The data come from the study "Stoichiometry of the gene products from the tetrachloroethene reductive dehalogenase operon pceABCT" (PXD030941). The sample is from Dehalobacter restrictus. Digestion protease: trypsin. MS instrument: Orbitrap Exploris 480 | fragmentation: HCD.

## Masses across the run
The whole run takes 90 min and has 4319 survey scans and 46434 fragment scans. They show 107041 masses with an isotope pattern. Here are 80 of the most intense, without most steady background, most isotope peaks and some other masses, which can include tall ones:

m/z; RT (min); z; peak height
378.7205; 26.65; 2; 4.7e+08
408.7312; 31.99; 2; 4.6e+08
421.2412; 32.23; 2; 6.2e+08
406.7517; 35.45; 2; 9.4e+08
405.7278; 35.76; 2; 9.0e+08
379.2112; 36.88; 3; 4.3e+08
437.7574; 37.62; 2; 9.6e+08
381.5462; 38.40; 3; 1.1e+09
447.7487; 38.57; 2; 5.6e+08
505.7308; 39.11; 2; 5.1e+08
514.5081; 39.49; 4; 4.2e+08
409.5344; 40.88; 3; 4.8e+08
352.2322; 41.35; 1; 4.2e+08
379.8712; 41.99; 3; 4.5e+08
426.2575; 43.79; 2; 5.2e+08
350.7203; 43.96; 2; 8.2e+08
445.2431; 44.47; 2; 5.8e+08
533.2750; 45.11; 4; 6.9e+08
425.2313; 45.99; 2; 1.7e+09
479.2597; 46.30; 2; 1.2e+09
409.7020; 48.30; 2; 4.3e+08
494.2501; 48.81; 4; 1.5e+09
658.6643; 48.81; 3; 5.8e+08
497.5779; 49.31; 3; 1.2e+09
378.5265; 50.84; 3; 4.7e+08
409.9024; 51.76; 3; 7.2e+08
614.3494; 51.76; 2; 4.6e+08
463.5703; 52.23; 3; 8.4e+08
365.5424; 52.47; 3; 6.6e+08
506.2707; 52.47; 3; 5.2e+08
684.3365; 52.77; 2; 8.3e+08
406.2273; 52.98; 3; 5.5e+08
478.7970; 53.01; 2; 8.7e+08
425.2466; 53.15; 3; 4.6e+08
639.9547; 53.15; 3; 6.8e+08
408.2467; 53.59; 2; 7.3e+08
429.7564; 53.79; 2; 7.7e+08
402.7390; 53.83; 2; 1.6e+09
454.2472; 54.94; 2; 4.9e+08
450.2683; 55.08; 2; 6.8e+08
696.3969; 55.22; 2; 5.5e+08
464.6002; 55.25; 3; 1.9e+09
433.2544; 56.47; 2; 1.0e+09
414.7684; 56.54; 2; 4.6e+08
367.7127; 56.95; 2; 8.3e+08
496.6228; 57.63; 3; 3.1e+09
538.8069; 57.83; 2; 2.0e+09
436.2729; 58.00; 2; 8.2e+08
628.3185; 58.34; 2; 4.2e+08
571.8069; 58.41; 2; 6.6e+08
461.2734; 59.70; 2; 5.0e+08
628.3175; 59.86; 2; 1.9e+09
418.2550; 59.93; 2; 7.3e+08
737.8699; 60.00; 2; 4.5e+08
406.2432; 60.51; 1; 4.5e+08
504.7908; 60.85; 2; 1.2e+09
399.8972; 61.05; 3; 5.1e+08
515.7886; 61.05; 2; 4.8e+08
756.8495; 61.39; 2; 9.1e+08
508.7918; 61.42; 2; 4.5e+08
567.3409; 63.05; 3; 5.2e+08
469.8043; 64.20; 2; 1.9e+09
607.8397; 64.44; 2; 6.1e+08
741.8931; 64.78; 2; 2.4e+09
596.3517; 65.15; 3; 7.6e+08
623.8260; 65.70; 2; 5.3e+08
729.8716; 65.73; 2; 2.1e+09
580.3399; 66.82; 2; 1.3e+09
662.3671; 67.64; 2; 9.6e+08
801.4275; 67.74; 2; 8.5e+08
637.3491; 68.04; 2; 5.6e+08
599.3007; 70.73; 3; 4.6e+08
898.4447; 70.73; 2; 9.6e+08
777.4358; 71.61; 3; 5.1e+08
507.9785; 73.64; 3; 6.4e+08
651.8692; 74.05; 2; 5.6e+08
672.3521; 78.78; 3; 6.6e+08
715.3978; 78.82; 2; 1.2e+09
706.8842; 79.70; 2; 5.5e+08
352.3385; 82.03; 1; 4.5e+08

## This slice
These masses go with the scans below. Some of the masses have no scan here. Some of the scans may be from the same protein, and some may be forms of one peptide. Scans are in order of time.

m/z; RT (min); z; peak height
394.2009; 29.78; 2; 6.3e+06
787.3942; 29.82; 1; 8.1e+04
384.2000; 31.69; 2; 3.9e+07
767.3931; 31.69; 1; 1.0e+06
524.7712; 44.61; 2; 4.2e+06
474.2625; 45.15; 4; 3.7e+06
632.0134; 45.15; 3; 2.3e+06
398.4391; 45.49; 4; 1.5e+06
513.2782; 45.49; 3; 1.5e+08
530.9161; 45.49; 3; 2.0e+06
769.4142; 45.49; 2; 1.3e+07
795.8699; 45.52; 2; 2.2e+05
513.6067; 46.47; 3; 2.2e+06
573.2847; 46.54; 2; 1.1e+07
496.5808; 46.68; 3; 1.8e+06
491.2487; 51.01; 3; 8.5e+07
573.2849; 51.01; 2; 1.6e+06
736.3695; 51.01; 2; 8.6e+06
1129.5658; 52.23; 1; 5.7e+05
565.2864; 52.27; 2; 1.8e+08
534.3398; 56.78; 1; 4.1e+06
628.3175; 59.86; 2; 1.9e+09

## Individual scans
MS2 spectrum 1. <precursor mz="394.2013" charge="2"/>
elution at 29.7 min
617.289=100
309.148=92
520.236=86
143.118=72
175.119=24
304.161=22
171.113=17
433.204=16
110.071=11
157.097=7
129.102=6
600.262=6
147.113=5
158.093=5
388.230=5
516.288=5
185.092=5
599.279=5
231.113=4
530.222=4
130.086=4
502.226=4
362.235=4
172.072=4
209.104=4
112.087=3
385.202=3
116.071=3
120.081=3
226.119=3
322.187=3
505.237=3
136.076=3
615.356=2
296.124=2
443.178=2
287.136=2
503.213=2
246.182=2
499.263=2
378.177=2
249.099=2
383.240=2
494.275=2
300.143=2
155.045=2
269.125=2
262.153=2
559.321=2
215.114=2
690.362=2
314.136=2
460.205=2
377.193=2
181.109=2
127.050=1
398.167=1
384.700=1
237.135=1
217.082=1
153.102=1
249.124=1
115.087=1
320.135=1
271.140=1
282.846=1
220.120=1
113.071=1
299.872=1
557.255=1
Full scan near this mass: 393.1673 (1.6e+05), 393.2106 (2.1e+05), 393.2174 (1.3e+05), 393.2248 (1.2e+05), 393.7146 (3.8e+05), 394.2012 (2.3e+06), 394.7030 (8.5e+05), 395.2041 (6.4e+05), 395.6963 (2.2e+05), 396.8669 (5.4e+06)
Proposed peptide: AVPSEER
How sure: 90%
Source protein: Co-chaperonin GroES (groES, A0A857DJ27)
Identified fragments: y1 at 175.119, y2 at 304.161, y3 at 433.204, y4 at 520.236, y5 at 617.289, y5 2+ at 309.148, b2 at 171.113, y1-NH3 at 158.093, y2-NH3 at 287.136, y4-H2O at 502.226, y4-NH3 at 503.213, y5-H2O at 599.279, y5-NH3 at 600.262, y5-H2O 2+ at 300.143, b2-H2O at 153.102, a2 at 143.118, int(PS-CO) at 157.097, int(PS) at 185.092, int(SE) at 217.082, int(PSE-H2O) at 296.124, int(PSE) at 314.136, int(PSEE) at 443.178, imm. R-NH3 at 112.087

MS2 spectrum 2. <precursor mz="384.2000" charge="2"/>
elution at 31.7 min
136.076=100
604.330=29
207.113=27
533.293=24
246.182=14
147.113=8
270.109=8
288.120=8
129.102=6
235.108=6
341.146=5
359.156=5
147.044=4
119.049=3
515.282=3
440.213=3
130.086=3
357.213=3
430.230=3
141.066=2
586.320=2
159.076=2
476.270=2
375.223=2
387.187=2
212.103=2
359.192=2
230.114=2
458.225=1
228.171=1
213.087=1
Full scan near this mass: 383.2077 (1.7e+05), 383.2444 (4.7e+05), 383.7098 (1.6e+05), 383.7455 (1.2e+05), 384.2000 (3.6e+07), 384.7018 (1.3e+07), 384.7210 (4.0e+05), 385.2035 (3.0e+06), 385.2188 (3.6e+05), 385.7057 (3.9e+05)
Proposed peptide: YAGTEVK
How sure: 99%
Source protein: Co-chaperonin GroES (groES, A0A857DJ27)
Identified fragments: y1 at 147.113, y2 at 246.182, y3 at 375.223, y4 at 476.270, y5 at 533.293, y6 at 604.330, b2 at 235.108, y1-H2O at 129.102, y1-NH3 at 130.086, y2-H2O at 228.171, y3-H2O at 357.213, y5-H2O at 515.282, y6-H2O at 586.320, a2 at 207.113, int(GT-H2O) at 141.066, int(GT) at 159.076, int(AGT-H2O) at 212.103, int(AGT) at 230.114, int(GTE-H2O) at 270.109, int(GTE) at 288.120, int(AGTE) at 359.156, int(GTEV) at 387.187, imm. Y at 136.076

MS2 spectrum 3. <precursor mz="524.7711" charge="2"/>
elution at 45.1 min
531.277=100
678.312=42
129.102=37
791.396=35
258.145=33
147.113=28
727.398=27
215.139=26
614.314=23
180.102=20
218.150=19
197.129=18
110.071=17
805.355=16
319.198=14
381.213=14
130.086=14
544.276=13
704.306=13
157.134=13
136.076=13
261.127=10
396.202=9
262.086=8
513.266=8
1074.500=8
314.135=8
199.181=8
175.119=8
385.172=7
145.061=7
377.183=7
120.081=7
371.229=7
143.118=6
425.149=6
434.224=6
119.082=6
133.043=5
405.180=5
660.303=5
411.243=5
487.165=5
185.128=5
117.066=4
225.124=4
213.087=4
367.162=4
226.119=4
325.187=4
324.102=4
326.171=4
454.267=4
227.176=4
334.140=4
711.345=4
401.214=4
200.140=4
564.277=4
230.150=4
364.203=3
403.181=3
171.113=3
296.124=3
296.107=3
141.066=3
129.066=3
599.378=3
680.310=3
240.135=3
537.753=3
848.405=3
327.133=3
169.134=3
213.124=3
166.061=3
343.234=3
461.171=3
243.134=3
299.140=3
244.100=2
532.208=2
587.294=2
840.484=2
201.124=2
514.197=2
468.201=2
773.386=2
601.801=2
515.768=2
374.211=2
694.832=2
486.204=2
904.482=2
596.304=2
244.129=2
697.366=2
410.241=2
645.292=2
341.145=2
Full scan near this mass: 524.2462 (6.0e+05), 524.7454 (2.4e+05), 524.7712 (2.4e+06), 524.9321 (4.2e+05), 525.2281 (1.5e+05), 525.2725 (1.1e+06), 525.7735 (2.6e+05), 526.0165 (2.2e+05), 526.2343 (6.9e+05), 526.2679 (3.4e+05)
Proposed peptide: SGIIM(+15.99)PDTAK
How sure: 99%
Source protein: Co-chaperonin GroES (groES, A0A857DJ27)
Identified fragments: y1 at 147.113, y2 at 218.150, y3 at 319.198, y4 at 434.224, y5 at 531.277, y6 at 678.312, y7 at 791.396, y7 2+ at 396.202, y8 at 904.482, b2 at 145.061, b3 at 258.145, b4 at 371.229, y1-H2O at 129.102, y1-NH3 at 130.086, y2-H2O at 200.140, y2-NH3 at 201.124, y5-H2O at 513.266, y6-CH4SO at 614.314, y6-H2O at 660.303, y7-CH4SO at 727.398, y7-H2O at 773.386, y7-CH4SO 2+ at 364.203, y8-CH4SO at 840.484, b3-H2O at 240.135, b5-CH4SO at 454.267, a2 at 117.066, a3 at 230.150, a4 at 343.234, precursor-H2O 2+ at 515.768, int(GI-CO) at 143.118, int(GI) at 171.113, int(II-CO) at 199.181, int(PD) at 213.087, int(II) at 227.176, int(IM(+15.99)) at 261.127, int(PDT-H2O) at 296.124, int(PDT) at 314.135, int(IIM(+15.99)) at 374.211, int(PDTA) at 385.172, int(M(+15.99)PDT) at 461.171

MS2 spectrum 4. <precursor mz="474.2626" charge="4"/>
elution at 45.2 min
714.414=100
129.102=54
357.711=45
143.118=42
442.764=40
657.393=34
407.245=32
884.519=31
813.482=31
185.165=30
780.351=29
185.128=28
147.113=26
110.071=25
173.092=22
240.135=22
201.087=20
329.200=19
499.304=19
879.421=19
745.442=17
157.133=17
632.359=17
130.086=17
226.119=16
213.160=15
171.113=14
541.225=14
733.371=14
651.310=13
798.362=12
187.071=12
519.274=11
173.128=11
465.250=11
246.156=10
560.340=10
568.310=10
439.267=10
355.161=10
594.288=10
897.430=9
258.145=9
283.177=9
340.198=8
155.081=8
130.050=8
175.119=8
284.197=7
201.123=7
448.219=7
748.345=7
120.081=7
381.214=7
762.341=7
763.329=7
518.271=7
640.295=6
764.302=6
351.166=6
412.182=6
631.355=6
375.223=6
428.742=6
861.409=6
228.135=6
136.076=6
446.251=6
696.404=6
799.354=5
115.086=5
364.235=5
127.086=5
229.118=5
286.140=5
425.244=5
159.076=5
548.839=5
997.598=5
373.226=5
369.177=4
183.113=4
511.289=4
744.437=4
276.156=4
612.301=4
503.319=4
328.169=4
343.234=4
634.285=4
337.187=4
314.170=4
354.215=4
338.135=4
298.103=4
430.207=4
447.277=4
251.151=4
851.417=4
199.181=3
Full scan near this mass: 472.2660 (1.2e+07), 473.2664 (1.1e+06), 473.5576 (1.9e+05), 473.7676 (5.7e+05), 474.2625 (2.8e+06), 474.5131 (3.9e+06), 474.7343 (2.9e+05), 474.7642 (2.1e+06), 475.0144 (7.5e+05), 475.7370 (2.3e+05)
Proposed peptide: EKPQEGEVIAVGPGKVEK
How sure: 99%
Source protein: Co-chaperonin GroES (groES, A0A857DJ27)
Identified fragments: y1 at 147.113, y2 at 276.156, y3 at 375.223, y4 at 503.319, y5 at 560.340, y6 at 657.393, y6 2+ at 329.200, y7 at 714.414, y7 2+ at 357.711, y8 at 813.482, y8 2+ at 407.245, y9 at 884.519, y9 2+ at 442.764, y10 at 997.598, y10 2+ at 499.304, y11 2+ at 548.839, b2 at 258.145, b5 at 612.301, b7 at 798.362, b8 at 897.430, y1-H2O at 129.102, y1-NH3 at 130.086, y7-H2O at 696.404, b2-H2O at 240.135, b3-H2O at 337.187, b4-H2O at 465.250, b5-H2O at 594.288, b6-H2O at 651.310, b7-H2O at 780.351, b8-H2O at 879.421, int(GP-CO) at 127.086, int(AV-CO) at 143.118, int(GP) at 155.081, int(IA-CO) at 157.133, int(EG-CO) at 159.076, int(AV) at 171.113, int(IA) at 185.128, int(VI-CO) at 185.165, int(EG) at 187.071, int(EV-CO) at 201.123, int(VI) at 213.160, int(PQ) at 226.119, int(AVG) at 228.135, int(EV) at 229.118, int(PGK) at 283.177, int(VIA) at 284.197, int(GEV) at 286.140, int(GPGK) at 340.198, int(KPQ) at 354.215, int(PQE) at 355.161, int(PQEG) at 412.182, int(PGKVE) at 511.289, int(PQEGE) at 541.225, int(PQEGEV) at 640.295

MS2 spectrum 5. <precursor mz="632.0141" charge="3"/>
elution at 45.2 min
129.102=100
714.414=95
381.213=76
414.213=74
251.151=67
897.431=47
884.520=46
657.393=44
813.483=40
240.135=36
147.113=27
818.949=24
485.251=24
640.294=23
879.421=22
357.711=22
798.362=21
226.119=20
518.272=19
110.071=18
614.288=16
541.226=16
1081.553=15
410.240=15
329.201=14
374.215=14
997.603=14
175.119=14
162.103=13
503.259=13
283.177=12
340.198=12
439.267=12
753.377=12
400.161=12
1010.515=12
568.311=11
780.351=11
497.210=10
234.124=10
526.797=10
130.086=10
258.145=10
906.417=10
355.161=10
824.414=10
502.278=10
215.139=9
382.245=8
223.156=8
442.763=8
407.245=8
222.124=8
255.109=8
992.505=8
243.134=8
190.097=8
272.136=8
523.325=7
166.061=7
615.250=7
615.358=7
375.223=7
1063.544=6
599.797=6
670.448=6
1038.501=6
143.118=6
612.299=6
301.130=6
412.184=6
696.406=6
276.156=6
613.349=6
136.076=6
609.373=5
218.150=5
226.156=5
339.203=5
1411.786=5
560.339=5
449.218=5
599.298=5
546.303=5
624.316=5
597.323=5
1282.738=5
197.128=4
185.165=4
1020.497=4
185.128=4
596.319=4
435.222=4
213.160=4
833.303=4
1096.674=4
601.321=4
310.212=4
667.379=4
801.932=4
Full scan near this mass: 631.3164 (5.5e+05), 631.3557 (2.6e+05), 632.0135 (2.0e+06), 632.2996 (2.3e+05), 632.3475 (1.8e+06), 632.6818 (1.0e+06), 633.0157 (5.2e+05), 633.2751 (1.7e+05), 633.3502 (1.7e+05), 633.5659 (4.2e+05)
Same neutral mass as scan 4, in a different charge state and at about the same time. The peaks in common include scan 4's y6 2+, y7, y7 2+, y8, y8 2+, y9, y9 2+ and y10.
Proposed peptide: EKPQEGEVIAVGPGKVEK
How sure: 99%
Source protein: Co-chaperonin GroES (groES, A0A857DJ27)
Identified fragments: y1 at 147.113, y2 at 276.156, y3 at 375.223, y5 at 560.339, y6 at 657.393, y6 2+ at 329.201, y7 at 714.414, y7 2+ at 357.711, y8 at 813.483, y8 2+ at 407.245, y9 at 884.520, y9 2+ at 442.763, y10 at 997.603, y11 at 1096.674, y13 at 1282.738, y14 at 1411.786, y16 2+ at 818.949, y16 3+ at 546.303, b2 at 258.145, b5 at 612.299, b7 at 798.362, b8 at 897.431, b8 2+ at 449.218, b9 at 1010.515, b10 at 1081.553, y1-H2O at 129.102, y1-NH3 at 130.086, y7-H2O at 696.406, b2-H2O at 240.135, b7-H2O at 780.351, b8-H2O at 879.421, b9-H2O at 992.505, b10-H2O at 1063.544, int(IA) at 185.128, int(VI-CO) at 185.165, int(VI) at 213.160, int(PQ) at 226.119, int(KP) at 226.156, int(PGK) at 283.177, int(GPGK) at 340.198, int(PQE) at 355.161, int(PGKV) at 382.245, int(PQEG) at 412.184, int(PQEGE) at 541.226, int(PQEGEV) at 640.294

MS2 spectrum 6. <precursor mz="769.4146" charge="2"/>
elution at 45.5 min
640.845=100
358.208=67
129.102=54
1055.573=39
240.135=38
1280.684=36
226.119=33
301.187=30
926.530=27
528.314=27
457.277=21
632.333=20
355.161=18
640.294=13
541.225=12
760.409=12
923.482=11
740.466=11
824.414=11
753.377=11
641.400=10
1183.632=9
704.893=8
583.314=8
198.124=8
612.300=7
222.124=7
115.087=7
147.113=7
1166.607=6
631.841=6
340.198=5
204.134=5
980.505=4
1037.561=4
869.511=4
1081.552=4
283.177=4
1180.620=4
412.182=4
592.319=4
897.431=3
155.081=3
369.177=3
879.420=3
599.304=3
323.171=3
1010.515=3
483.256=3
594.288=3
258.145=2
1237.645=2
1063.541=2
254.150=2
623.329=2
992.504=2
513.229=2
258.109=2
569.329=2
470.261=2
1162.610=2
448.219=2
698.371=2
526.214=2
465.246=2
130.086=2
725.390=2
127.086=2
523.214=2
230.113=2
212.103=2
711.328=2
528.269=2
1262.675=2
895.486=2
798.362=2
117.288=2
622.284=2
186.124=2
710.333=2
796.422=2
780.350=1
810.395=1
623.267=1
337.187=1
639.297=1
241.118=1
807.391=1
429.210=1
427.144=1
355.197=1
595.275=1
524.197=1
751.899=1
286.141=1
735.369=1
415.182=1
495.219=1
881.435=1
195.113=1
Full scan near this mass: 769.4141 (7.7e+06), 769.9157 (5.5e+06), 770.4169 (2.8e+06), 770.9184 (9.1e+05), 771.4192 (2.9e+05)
Against scan 5, this peptide measures about 356.21 Da lighter. The peaks in common include that scan's b2, b5, b7, b8, b9, b10 and y1. Shifted by that mass: that scan's y5 to 204.134 (y2 here), y6 to 301.187 (y3 here), y7 to 358.208 (y4 here), y8 to 457.277 (y5 here), y9 to 528.314 (y6 here).
Proposed peptide: EKPQEGEVIAVGPGK
How sure: 99%
Source protein: Co-chaperonin GroES (groES, A0A857DJ27)
Identified fragments: y1 at 147.113, y2 at 204.134, y3 at 301.187, y4 at 358.208, y5 at 457.277, y6 at 528.314, y7 at 641.400, y8 at 740.466, y9 at 869.511, y10 at 926.530, y11 at 1055.573, y12 at 1183.632, y12 2+ at 592.319, y13 at 1280.684, y13 2+ at 640.845, y14 2+ at 704.893, b2 at 258.145, b3 at 355.197, b4 at 483.256, b5 at 612.300, b7 at 798.362, b8 at 897.431, b9 at 1010.515, b10 at 1081.552, b11 at 1180.620, b12 at 1237.645, y1-H2O at 129.102, y1-NH3 at 130.086, y2-H2O at 186.124, y3-H2O at 283.177, y4-H2O at 340.198, y11-H2O at 1037.561, y12-NH3 at 1166.607, y12-H2O 2+ at 583.314, y13-H2O at 1262.675, y13-H2O 2+ at 631.841, y13-NH3 2+ at 632.333, b2-H2O at 240.135, b2-NH3 at 241.118, b3-H2O at 337.187, b4-H2O at 465.246, b5-H2O at 594.288, b5-NH3 at 595.275, b7-H2O at 780.350, b8-H2O at 879.420, b9-H2O at 992.504, b10-H2O at 1063.541, b11-H2O at 1162.610, precursor-H2O 2+ at 760.409, int(GP-CO) at 127.086, int(GP) at 155.081, int(PQ-CO) at 198.124, int(GPG) at 212.103, int(PQ) at 226.119, int(QE-CO) at 230.113, int(VGP) at 254.150, int(QE) at 258.109, int(GEV) at 286.141, int(PQE) at 355.161, int(PQEG) at 412.182, int(EGEV) at 415.182, int(PQEGE) at 541.225, int(PQEGEV) at 640.294

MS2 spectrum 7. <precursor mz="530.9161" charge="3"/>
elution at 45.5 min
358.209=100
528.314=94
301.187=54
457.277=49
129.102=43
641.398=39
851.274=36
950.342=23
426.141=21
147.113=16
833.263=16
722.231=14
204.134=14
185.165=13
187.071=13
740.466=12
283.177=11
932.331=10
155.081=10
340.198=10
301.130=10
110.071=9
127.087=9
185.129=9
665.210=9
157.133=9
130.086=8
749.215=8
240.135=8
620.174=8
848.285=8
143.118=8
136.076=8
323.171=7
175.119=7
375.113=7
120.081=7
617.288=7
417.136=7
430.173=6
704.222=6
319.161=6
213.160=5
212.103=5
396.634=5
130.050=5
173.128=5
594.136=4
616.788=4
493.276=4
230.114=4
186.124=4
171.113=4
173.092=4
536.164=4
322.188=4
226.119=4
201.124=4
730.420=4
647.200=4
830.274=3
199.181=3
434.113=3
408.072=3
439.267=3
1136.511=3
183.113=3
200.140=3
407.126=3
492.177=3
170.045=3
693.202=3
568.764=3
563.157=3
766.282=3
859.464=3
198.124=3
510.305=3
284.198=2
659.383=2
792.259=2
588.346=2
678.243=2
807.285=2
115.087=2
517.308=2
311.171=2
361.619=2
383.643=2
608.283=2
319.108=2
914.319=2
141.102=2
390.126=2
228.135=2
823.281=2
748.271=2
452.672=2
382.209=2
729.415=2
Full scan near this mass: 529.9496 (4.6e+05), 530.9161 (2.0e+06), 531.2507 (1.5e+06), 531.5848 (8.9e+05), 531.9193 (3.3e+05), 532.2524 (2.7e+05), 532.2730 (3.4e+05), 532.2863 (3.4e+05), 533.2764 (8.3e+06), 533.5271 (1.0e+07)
Against scan 6, the neutral mass is about 52.91 Da heavier. The peaks in common include scan 6's y1, y2, y3, y4, y5, y6, y7 and y8. Shifted by that mass: scan 6's b5 to 665.210, b7 to 851.274, b8 to 950.342.
Proposed peptide: EKPQEGEVIAVGPGK with an iron(III) ion in place of three protons (+52.911 Da) (unlocalised)
How sure: 90%
Source protein: Co-chaperonin GroES (groES, A0A857DJ27)
Identified fragments: y1 at 147.113, y2 at 204.134, y3 at 301.187, y4 at 358.209, y5 at 457.277, y6 at 528.314, y7 at 641.398, y8 at 740.466, b5 at 665.210, b6 at 722.231, b6 2+ at 361.619, b7 at 851.274, b7 2+ at 426.141, b8 at 950.342, y1-H2O at 129.102, y1-NH3 at 130.086, y2-H2O at 186.124, y3-H2O at 283.177, y4-H2O at 340.198, b2-H2O at 240.135, b5-H2O at 647.200, b6-H2O at 704.222, b7-H2O at 833.263, b7-H2O 2+ at 417.136, b8-H2O at 932.331, a7 at 823.281, int(GP-CO) at 127.087, int(AV-CO) at 143.118, int(GP) at 155.081, int(IA-CO) at 157.133, int(AV) at 171.113, int(IA) at 185.129, int(VI-CO) at 185.165, int(GE) at 187.071, int(PQ-CO) at 198.124, int(GPG) at 212.103, int(VI) at 213.160, int(PQ) at 226.119, int(AVG) at 228.135, int(VIA) at 284.198, int(VGPG) at 311.171, int(PQE(+52.91)) at 408.072, int(KPQE(+52.91)) at 536.164, int(PQE(+52.91)GE) at 594.136, int(PQE(+52.91)GEV) at 693.202

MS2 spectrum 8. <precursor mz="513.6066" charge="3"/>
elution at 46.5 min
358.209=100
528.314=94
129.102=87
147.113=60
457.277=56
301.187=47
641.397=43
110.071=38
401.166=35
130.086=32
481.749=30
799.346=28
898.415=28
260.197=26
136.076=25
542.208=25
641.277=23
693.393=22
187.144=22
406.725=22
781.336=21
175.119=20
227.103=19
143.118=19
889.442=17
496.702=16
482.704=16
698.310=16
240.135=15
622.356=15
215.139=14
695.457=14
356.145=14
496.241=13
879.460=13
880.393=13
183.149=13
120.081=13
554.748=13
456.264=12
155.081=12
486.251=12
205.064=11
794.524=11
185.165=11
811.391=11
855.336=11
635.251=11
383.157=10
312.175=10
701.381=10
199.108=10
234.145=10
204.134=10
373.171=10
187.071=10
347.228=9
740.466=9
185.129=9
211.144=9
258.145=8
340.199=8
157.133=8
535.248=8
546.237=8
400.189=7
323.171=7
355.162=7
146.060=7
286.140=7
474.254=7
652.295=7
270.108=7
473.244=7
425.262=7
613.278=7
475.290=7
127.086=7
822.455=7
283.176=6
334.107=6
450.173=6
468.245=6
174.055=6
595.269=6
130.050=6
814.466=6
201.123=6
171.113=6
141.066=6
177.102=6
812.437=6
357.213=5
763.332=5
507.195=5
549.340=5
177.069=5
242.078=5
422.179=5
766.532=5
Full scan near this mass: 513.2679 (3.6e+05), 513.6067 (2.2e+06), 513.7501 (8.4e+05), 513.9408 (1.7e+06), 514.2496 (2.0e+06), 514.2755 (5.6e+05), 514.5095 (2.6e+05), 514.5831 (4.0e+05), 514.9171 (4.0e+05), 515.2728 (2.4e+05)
Compared with scan 6, this peptide measures about 0.98 Da heavier. Recurring here: that scan's y1, y2, y3, y4, y5, y6, y7 and y8. Shifted by that mass: scan 6's b5 to 613.278, b7 to 799.346, b8 to 898.415.
Proposed peptide: EKPQ(+0.98)EGEVIAVGPGK
How sure: 95%
Source protein: Co-chaperonin GroES (groES, A0A857DJ27)
Identified fragments: y1 at 147.113, y2 at 204.134, y3 at 301.187, y4 at 358.209, y5 at 457.277, y6 at 528.314, y7 at 641.397, y8 at 740.466, b2 at 258.145, b5 at 613.278, b7 at 799.346, b8 at 898.415, y1-H2O at 129.102, y1-NH3 at 130.086, y3-H2O at 283.176, y4-H2O at 340.199, b2-H2O at 240.135, b5-H2O at 595.269, b6-H2O at 652.295, b7-H2O at 781.336, int(GEV) at 286.140, int(PQ(+0.98)E) at 356.145, int(PQ(+0.98)EGE) at 542.208, int(PQ(+0.98)EGEV) at 641.277

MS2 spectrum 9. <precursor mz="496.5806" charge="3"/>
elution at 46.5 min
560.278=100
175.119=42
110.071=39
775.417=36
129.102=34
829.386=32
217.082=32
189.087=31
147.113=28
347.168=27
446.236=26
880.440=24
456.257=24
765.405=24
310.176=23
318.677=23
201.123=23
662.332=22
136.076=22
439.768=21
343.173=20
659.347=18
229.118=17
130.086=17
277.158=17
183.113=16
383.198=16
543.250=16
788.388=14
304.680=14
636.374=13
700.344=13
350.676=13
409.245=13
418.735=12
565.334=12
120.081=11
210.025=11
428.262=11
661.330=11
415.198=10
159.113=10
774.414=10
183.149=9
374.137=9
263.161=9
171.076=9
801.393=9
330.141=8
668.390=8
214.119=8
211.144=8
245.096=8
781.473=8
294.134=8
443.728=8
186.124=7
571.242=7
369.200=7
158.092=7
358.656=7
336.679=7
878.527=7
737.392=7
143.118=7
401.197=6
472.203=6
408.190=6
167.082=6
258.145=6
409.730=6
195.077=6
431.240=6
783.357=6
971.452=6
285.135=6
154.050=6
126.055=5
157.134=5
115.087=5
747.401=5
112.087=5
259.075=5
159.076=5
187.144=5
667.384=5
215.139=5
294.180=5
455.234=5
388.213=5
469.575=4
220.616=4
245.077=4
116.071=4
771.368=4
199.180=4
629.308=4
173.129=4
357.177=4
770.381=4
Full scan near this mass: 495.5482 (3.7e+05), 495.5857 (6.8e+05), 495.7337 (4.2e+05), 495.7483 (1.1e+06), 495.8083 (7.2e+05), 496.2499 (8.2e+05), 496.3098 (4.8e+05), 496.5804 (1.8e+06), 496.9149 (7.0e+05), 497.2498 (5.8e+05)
Proposed peptide: GERIPM(+15.99)EVNVGDR
How sure: 99%
Source protein: Co-chaperonin GroES (groES, A0A857DJ27)
Identified fragments: y1 at 175.119, y3 at 347.168, y4 at 446.236, y5 at 560.278, y6 at 659.347, y7 at 788.388, b3 at 343.173, b4 at 456.257, b5 2+ at 277.158, b6 at 700.344, b6 2+ at 350.676, b7 at 829.386, b7 2+ at 415.198, y1-NH3 at 158.092, y3-NH3 at 330.141, y5-NH3 at 543.250, y7-H2O at 770.381, y7-NH3 at 771.368, a2 at 159.076, a4 at 428.262, a7 at 801.393, int(PM(+15.99)E) at 374.137, imm. R-NH3 at 112.087
Looks chimeric with: LDEAGVVYK, charge 2, m/z 497.27; its peaks: y1 at 147.113, b2 at 229.118, y2 at 310.176, y3 at 409.245, y5 at 565.334, y6 at 636.374, y8 at 880.440

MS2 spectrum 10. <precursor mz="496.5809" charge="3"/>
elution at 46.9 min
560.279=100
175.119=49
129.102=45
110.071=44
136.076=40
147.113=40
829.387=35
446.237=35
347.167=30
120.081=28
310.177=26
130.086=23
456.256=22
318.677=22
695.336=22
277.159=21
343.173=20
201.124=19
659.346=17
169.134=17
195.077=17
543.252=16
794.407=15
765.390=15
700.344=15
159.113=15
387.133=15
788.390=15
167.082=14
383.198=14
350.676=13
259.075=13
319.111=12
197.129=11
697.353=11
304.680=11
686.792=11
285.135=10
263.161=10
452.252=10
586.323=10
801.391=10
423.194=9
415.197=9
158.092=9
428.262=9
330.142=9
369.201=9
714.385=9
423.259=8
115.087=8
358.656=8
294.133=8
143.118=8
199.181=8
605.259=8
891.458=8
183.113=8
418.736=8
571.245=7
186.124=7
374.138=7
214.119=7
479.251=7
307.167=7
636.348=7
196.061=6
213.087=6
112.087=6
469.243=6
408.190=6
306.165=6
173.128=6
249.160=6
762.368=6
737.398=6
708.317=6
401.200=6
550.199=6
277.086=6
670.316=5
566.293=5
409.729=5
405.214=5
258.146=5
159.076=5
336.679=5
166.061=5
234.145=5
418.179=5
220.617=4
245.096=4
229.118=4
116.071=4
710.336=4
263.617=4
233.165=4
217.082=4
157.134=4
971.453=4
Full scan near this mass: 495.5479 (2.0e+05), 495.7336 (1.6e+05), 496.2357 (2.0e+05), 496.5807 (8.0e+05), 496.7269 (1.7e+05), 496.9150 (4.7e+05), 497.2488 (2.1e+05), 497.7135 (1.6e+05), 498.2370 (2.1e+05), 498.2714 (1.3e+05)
Same precursor as scan 9 and at about the same time. Shared peaks include scan 9's b7, b7 2+, y1, y3, y4, y5, y6 and y7.
Proposed peptide: GERIPM(+15.99)EVNVGDR
How sure: 99%
Source protein: Co-chaperonin GroES (groES, A0A857DJ27)
Identified fragments: y1 at 175.119, y3 at 347.167, y4 at 446.237, y5 at 560.279, y6 at 659.346, y7 at 788.390, b3 at 343.173, b4 at 456.256, b5 2+ at 277.159, b6 at 700.344, b6 2+ at 350.676, b7 at 829.387, b7 2+ at 415.197, y1-NH3 at 158.092, y3-NH3 at 330.142, y5-NH3 at 543.252, b6-CH4SO at 636.348, b7-CH4SO at 765.390, a2 at 159.076, a4 at 428.262, a7 at 801.391, int(PM(+15.99)E) at 374.138, imm. R-NH3 at 112.087

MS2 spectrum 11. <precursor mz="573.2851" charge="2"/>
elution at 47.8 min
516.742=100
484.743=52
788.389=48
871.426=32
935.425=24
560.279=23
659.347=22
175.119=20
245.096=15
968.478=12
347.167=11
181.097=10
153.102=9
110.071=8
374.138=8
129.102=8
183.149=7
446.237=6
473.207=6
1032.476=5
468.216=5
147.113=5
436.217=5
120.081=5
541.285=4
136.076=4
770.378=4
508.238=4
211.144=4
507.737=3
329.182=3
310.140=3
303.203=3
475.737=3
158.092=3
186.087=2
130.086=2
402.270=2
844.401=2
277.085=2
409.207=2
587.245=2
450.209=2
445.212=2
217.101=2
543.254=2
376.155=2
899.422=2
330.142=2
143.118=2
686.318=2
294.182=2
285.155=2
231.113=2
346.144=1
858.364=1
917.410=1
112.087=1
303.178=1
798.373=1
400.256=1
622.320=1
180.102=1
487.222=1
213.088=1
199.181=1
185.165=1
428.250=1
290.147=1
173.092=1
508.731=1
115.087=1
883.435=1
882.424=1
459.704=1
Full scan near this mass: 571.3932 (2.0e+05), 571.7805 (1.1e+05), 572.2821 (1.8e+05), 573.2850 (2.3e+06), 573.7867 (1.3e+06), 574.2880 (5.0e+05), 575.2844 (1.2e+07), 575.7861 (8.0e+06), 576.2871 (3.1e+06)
Against scan 9, the neutral mass is about 342.16 Da lighter. Shared peaks include that scan's y1, y3, y4, y5, y6 and y7. Shifted by that mass: that scan's b7 to 487.222 (b4 here).
Proposed peptide: IPM(+15.99)EVNVGDR
How sure: 99%
Source protein: Co-chaperonin GroES (groES, A0A857DJ27)
Identified fragments: y1 at 175.119, y2 at 290.147, y3 at 347.167, y4 at 446.237, y5 at 560.279, y6 at 659.347, y7 at 788.389, y8 at 935.425, y8 2+ at 468.216, y9 at 1032.476, y9 2+ at 516.742, b2 at 211.144, b4 at 487.222, y1-NH3 at 158.092, y3-NH3 at 330.142, y5-NH3 at 543.254, y7-H2O at 770.378, y8-CH4SO at 871.426, y8-H2O at 917.410, y8-CH4SO 2+ at 436.217, y8-NH3 2+ at 459.704, y9-CH4SO at 968.478, y9-CH4SO 2+ at 484.743, y9-H2O 2+ at 507.737, b3-CH4SO at 294.182, a2 at 183.149, precursor-CH4SO 2+ at 541.285, int(PM(+15.99)-CO) at 217.101, int(PM(+15.99)) at 245.096, int(M(+15.99)E) at 277.085, int(PM(+15.99)E) at 374.138, int(M(+15.99)EV) at 376.155, int(PM(+15.99)EV) at 473.207, int(PM(+15.99)EVN) at 587.245, int(PM(+15.99)EVNV) at 686.318, imm. R-NH3 at 112.087, y9-H2O 2+ iso1 at 508.238

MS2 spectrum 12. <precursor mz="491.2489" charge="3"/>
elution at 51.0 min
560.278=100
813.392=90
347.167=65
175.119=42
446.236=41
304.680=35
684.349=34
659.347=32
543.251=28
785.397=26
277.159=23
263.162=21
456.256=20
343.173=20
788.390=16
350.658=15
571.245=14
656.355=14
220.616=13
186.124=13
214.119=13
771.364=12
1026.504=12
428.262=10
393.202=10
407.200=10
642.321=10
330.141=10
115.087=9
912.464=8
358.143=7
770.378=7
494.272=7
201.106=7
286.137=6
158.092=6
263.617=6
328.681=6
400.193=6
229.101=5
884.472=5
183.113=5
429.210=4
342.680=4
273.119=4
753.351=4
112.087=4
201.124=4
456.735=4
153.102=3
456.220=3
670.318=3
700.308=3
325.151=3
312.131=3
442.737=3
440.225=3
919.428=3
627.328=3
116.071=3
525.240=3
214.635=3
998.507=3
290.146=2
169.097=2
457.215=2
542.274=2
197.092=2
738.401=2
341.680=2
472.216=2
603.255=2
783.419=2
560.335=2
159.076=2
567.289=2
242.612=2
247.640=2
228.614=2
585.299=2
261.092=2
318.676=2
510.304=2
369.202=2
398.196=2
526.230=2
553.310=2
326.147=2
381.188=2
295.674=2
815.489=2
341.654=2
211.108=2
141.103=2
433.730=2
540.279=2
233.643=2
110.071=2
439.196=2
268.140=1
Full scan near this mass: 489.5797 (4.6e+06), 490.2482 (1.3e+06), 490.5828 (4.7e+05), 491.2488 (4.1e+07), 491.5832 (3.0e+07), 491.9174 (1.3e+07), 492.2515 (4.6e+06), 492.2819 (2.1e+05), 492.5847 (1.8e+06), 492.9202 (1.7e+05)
Relative to scan 9, this peptide measures about 16.00 Da lighter. The peaks in common include that scan's b4, b5 2+, y1, y3, y4, y5, y6 and y7. Shifted by that mass, divided by the ion's charge: scan 9's b6 to 684.349, b6 2+ to 342.680, b7 to 813.392, b7 2+ to 407.200.
Proposed peptide: GERIPMEVNVGDR
How sure: 99%
Source protein: Co-chaperonin GroES (groES, A0A857DJ27)
Identified fragments: y1 at 175.119, y2 at 290.146, y3 at 347.167, y4 at 446.236, y5 at 560.278, y6 at 659.347, y7 at 788.390, y8 at 919.428, b3 at 343.173, b4 at 456.256, b5 at 553.310, b5 2+ at 277.159, b6 at 684.349, b6 2+ at 342.680, b7 at 813.392, b7 2+ at 407.200, b8 at 912.464, b8 2+ at 456.735, b9 at 1026.504, y1-NH3 at 158.092, y2-NH3 at 273.119, y3-NH3 at 330.141, y4-NH3 at 429.210, y5-H2O at 542.274, y5-NH3 at 543.251, y6-NH3 at 642.321, y7-H2O at 770.378, y7-NH3 at 771.364, b3-NH3 at 326.147, b7-H2O 2+ at 398.196, a2 at 159.076, a4 at 428.262, a6 at 656.355, a7 at 785.397, a8 at 884.472, a9 at 998.507, int(VN-CO) at 186.124, int(PM-CO) at 201.106, int(VN) at 214.119, int(PM) at 229.101, int(ME) at 261.092, int(PME) at 358.143, int(PMEV) at 457.215, imm. R-NH3 at 112.087

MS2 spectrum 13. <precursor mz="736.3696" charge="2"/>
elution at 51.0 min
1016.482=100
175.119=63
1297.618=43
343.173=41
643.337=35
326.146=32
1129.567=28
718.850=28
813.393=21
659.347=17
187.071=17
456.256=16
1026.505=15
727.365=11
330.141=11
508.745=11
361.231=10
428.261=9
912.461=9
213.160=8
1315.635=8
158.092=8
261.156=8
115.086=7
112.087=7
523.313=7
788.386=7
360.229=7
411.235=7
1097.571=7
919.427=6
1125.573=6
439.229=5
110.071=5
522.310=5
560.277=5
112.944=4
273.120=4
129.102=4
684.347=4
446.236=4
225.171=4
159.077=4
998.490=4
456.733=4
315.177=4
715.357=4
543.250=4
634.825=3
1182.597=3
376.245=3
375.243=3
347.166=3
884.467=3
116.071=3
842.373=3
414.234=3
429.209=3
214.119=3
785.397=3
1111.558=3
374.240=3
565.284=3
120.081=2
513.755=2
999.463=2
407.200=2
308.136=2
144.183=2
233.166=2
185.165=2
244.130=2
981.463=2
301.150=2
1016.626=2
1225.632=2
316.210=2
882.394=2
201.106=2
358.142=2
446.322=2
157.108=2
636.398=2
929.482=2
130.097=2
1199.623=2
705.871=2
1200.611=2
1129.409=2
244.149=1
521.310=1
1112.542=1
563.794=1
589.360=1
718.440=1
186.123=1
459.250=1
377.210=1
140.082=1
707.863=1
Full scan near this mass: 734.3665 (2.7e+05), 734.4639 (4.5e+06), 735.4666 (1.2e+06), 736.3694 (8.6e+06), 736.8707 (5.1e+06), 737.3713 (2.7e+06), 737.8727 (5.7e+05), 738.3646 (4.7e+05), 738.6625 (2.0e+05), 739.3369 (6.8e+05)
The same neutral mass as scan 12, in a different charge state and at about the same time. Shared peaks include scan 12's b9, y1, y3, y4, y5, y6, y7 and y8.
Proposed peptide: GERIPMEVNVGDR
How sure: 99%
Source protein: Co-chaperonin GroES (groES, A0A857DJ27)
Identified fragments: y1 at 175.119, y3 at 347.166, y4 at 446.236, y5 at 560.277, y6 at 659.347, y7 at 788.386, y8 at 919.427, y9 at 1016.482, y9 2+ at 508.745, y10 at 1129.567, y10 2+ at 565.284, y11 2+ at 643.337, y12 2+ at 707.863, b2 at 187.071, b3 at 343.173, b4 at 456.256, b6 at 684.347, b7 at 813.393, b7 2+ at 407.200, b8 at 912.461, b8 2+ at 456.733, b9 at 1026.505, b9 2+ at 513.755, b10 at 1125.573, b11 at 1182.597, b12 at 1297.618, y1-H2O at 157.108, y1-NH3 at 158.092, y2-NH3 at 273.120, y3-NH3 at 330.141, y4-NH3 at 429.209, y5-NH3 at 543.250, y9-NH3 at 999.463, y10-H2O at 1111.558, y10-NH3 at 1112.542, y11-NH3 2+ at 634.825, b3-NH3 at 326.146, b4-NH3 at 439.229, a2 at 159.077, a3 at 315.177, a4 at 428.261, a7 at 785.397, a8 at 884.467, a10 at 1097.571, precursor-H2O 2+ at 727.365, int(VN-CO) at 186.123, int(VN) at 214.119, int(PME) at 358.142, imm. R-NH3 at 112.087

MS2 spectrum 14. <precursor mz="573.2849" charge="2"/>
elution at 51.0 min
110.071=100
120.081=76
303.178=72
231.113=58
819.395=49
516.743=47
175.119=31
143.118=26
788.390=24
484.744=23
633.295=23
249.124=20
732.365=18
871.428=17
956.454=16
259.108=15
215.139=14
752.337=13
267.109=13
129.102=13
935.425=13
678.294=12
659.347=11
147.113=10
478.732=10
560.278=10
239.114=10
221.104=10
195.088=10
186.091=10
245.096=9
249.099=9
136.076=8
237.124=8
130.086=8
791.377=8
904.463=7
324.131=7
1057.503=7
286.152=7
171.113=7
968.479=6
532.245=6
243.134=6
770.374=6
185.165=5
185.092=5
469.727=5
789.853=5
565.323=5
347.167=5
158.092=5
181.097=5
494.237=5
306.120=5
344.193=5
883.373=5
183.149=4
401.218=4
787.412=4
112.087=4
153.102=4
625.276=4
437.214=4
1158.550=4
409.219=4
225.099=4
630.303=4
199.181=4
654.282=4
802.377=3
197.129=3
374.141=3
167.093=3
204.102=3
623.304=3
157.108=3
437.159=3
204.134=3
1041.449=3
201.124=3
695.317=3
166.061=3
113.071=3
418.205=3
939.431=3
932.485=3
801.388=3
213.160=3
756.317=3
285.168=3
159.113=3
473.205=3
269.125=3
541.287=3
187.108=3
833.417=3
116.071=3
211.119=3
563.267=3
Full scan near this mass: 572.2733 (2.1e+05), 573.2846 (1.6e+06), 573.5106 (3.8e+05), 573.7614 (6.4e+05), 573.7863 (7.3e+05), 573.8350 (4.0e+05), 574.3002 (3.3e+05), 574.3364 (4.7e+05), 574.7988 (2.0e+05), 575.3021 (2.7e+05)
Same precursor as scan 11, but 3 min later. Recurring here: that scan's y1, y3, y5, y6, y7, y8 and y9 2+.
Proposed peptide: IPM(+15.99)EVNVGDR
How sure: 90%
Source protein: Co-chaperonin GroES (groES, A0A857DJ27)
Identified fragments: y1 at 175.119, y3 at 347.167, y5 at 560.278, y6 at 659.347, y7 at 788.390, y8 at 935.425, y9 2+ at 516.743, y1-H2O at 157.108, y1-NH3 at 158.092, y7-H2O at 770.374, y8-CH4SO at 871.428, y9-CH4SO at 968.479, y9-CH4SO 2+ at 484.744, a2 at 183.149, precursor-CH4SO 2+ at 541.287, imm. R-NH3 at 112.087
Looks chimeric with: EFGIEHGMMTTTHSVTNDQR, charge 4, m/z 573.51; its peaks: y2 at 303.178, y3 at 418.205, y4 at 532.245, y5 at 633.295, y6 at 732.365, y7 at 819.395, y8 at 956.454, y9 at 1057.503, y10 at 1158.550

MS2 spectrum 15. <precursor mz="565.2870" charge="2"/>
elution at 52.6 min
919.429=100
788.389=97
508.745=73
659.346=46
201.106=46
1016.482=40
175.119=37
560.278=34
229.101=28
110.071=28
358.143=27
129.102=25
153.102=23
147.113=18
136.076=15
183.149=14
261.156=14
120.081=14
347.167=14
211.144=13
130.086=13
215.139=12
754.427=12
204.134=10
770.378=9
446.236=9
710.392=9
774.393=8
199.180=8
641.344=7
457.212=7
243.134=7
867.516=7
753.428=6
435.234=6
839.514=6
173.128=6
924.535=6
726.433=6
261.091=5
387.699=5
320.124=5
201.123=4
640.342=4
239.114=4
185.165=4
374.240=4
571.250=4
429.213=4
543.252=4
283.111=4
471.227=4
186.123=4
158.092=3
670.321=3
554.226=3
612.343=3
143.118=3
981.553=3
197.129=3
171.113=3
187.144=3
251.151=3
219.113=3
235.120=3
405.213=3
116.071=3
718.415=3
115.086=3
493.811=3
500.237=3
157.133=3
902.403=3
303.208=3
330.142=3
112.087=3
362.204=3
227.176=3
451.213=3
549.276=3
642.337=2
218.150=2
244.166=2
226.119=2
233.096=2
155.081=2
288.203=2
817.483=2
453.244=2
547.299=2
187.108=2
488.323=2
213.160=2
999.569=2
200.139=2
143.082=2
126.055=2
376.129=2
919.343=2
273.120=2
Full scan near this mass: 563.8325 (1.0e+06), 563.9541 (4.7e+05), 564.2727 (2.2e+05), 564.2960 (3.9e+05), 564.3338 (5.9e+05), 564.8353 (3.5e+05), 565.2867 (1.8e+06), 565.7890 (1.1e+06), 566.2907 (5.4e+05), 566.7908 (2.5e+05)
Relative to scan 14, this peptide measures about 16.00 Da lighter. Recurring here: that scan's y1, y3, y5, y6 and y7. Moved by the same mass, divided by the ion's charge: that scan's y8 to 919.429, y9 2+ to 508.745.
Proposed peptide: IPMEVNVGDR
How sure: 99%
Source protein: Co-chaperonin GroES (groES, A0A857DJ27)
Identified fragments: y1 at 175.119, y3 at 347.167, y4 at 446.236, y5 at 560.278, y6 at 659.346, y7 at 788.389, y8 at 919.429, y9 at 1016.482, y9 2+ at 508.745, b2 at 211.144, b4 at 471.227, y1-NH3 at 158.092, y2-NH3 at 273.120, y3-NH3 at 330.142, y4-NH3 at 429.213, y5-NH3 at 543.252, y7-H2O at 770.378, y8-NH3 at 902.403, y8-H2O 2+ at 451.213, a2 at 183.149, int(PM-CO) at 201.106, int(PM) at 229.101, int(ME-CO) at 233.096, int(ME) at 261.091, int(PME) at 358.143, int(PMEV) at 457.212, int(PMEVNV) at 670.321, imm. R-NH3 at 112.087

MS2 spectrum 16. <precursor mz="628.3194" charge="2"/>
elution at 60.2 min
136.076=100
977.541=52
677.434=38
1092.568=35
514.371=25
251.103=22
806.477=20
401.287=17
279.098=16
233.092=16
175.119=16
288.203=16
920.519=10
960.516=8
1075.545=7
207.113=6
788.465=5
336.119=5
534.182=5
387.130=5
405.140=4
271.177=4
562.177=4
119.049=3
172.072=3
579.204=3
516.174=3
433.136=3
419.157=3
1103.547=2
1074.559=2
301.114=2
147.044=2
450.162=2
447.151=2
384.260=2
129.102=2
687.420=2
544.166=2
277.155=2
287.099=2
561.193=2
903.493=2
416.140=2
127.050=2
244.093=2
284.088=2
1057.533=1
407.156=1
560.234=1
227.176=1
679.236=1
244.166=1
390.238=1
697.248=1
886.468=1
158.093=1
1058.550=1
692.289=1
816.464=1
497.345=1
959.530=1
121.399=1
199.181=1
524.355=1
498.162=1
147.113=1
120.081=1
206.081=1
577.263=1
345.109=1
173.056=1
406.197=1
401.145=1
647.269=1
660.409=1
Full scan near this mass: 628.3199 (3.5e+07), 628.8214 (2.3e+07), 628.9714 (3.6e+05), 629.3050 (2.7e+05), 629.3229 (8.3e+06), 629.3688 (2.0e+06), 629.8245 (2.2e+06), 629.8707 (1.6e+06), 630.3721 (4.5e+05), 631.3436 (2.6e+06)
Proposed peptide: YDGNEYLILR
How sure: 99%
Source protein: Co-chaperonin GroES (groES, A0A857DJ27)
Identified fragments: y1 at 175.119, y2 at 288.203, y3 at 401.287, y4 at 514.371, y5 at 677.434, y6 at 806.477, y7 at 920.519, y8 at 977.541, y9 at 1092.568, b2 at 279.098, b3 at 336.119, b4 at 450.162, b5 at 579.204, y1-NH3 at 158.093, y2-NH3 at 271.177, y3-NH3 at 384.260, y4-NH3 at 497.345, y5-NH3 at 660.409, y6-H2O at 788.465, y7-NH3 at 903.493, y8-H2O at 959.530, y8-NH3 at 960.516, y9-H2O at 1074.559, y9-NH3 at 1075.545, b4-NH3 at 433.136, b5-H2O at 561.193, b5-NH3 at 562.177, a2 at 251.103, int(GN) at 172.072, int(DG) at 173.056, int(LI-CO) at 199.181, int(LI) at 227.176, int(NE) at 244.093, int(YL) at 277.155, int(DGN) at 287.099, int(GNE) at 301.114, int(YLI) at 390.238, int(EYL) at 406.197, int(NEY) at 407.156, int(DGNE) at 416.140, imm. Y at 136.076

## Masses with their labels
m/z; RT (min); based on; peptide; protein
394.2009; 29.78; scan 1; AVPSEER; groES
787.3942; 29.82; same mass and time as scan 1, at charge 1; AVPSEER; groES
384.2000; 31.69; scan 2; YAGTEVK; groES
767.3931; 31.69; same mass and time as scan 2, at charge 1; YAGTEVK; groES
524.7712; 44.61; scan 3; SGIIM(+15.99)PDTAK; groES
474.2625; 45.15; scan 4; EKPQEGEVIAVGPGKVEK; groES
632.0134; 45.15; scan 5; EKPQEGEVIAVGPGKVEK; groES
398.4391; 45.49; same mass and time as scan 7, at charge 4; EKPQEGEVIAVGPGK with an iron(III) ion in place of three protons (+52.911 Da); the site is not settled; groES
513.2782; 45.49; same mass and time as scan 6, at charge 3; EKPQEGEVIAVGPGK; groES
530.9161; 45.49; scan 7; EKPQEGEVIAVGPGK, carrying an iron(III) ion in place of three protons (+52.911 Da) at an undetermined site; groES
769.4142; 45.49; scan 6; EKPQEGEVIAVGPGK; groES
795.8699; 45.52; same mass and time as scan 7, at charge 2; EKPQEGEVIAVGPGK, carrying an iron(III) ion in place of three protons (+52.911 Da) at an undetermined site; groES
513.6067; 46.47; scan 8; EKPQ(+0.98)EGEVIAVGPGK; groES
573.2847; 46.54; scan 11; IPM(+15.99)EVNVGDR; groES
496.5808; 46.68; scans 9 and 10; GERIPM(+15.99)EVNVGDR; groES
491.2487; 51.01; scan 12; GERIPMEVNVGDR; groES
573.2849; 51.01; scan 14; IPM(+15.99)EVNVGDR; groES
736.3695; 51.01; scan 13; GERIPMEVNVGDR; groES
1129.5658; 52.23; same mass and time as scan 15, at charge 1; IPMEVNVGDR; groES
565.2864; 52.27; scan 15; IPMEVNVGDR; groES
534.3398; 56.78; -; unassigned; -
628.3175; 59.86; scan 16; YDGNEYLILR; groES

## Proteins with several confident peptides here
- Scans 1, 2, 3, 4, 5, 6, 7, 8, 9, 10, 11, 12, 13, 14, 15 and 16: 8 peptides of Co-chaperonin GroES (groES, A0A857DJ27). These scans cover residues 14-20, 23-63 and 69-85 of its 94 residues.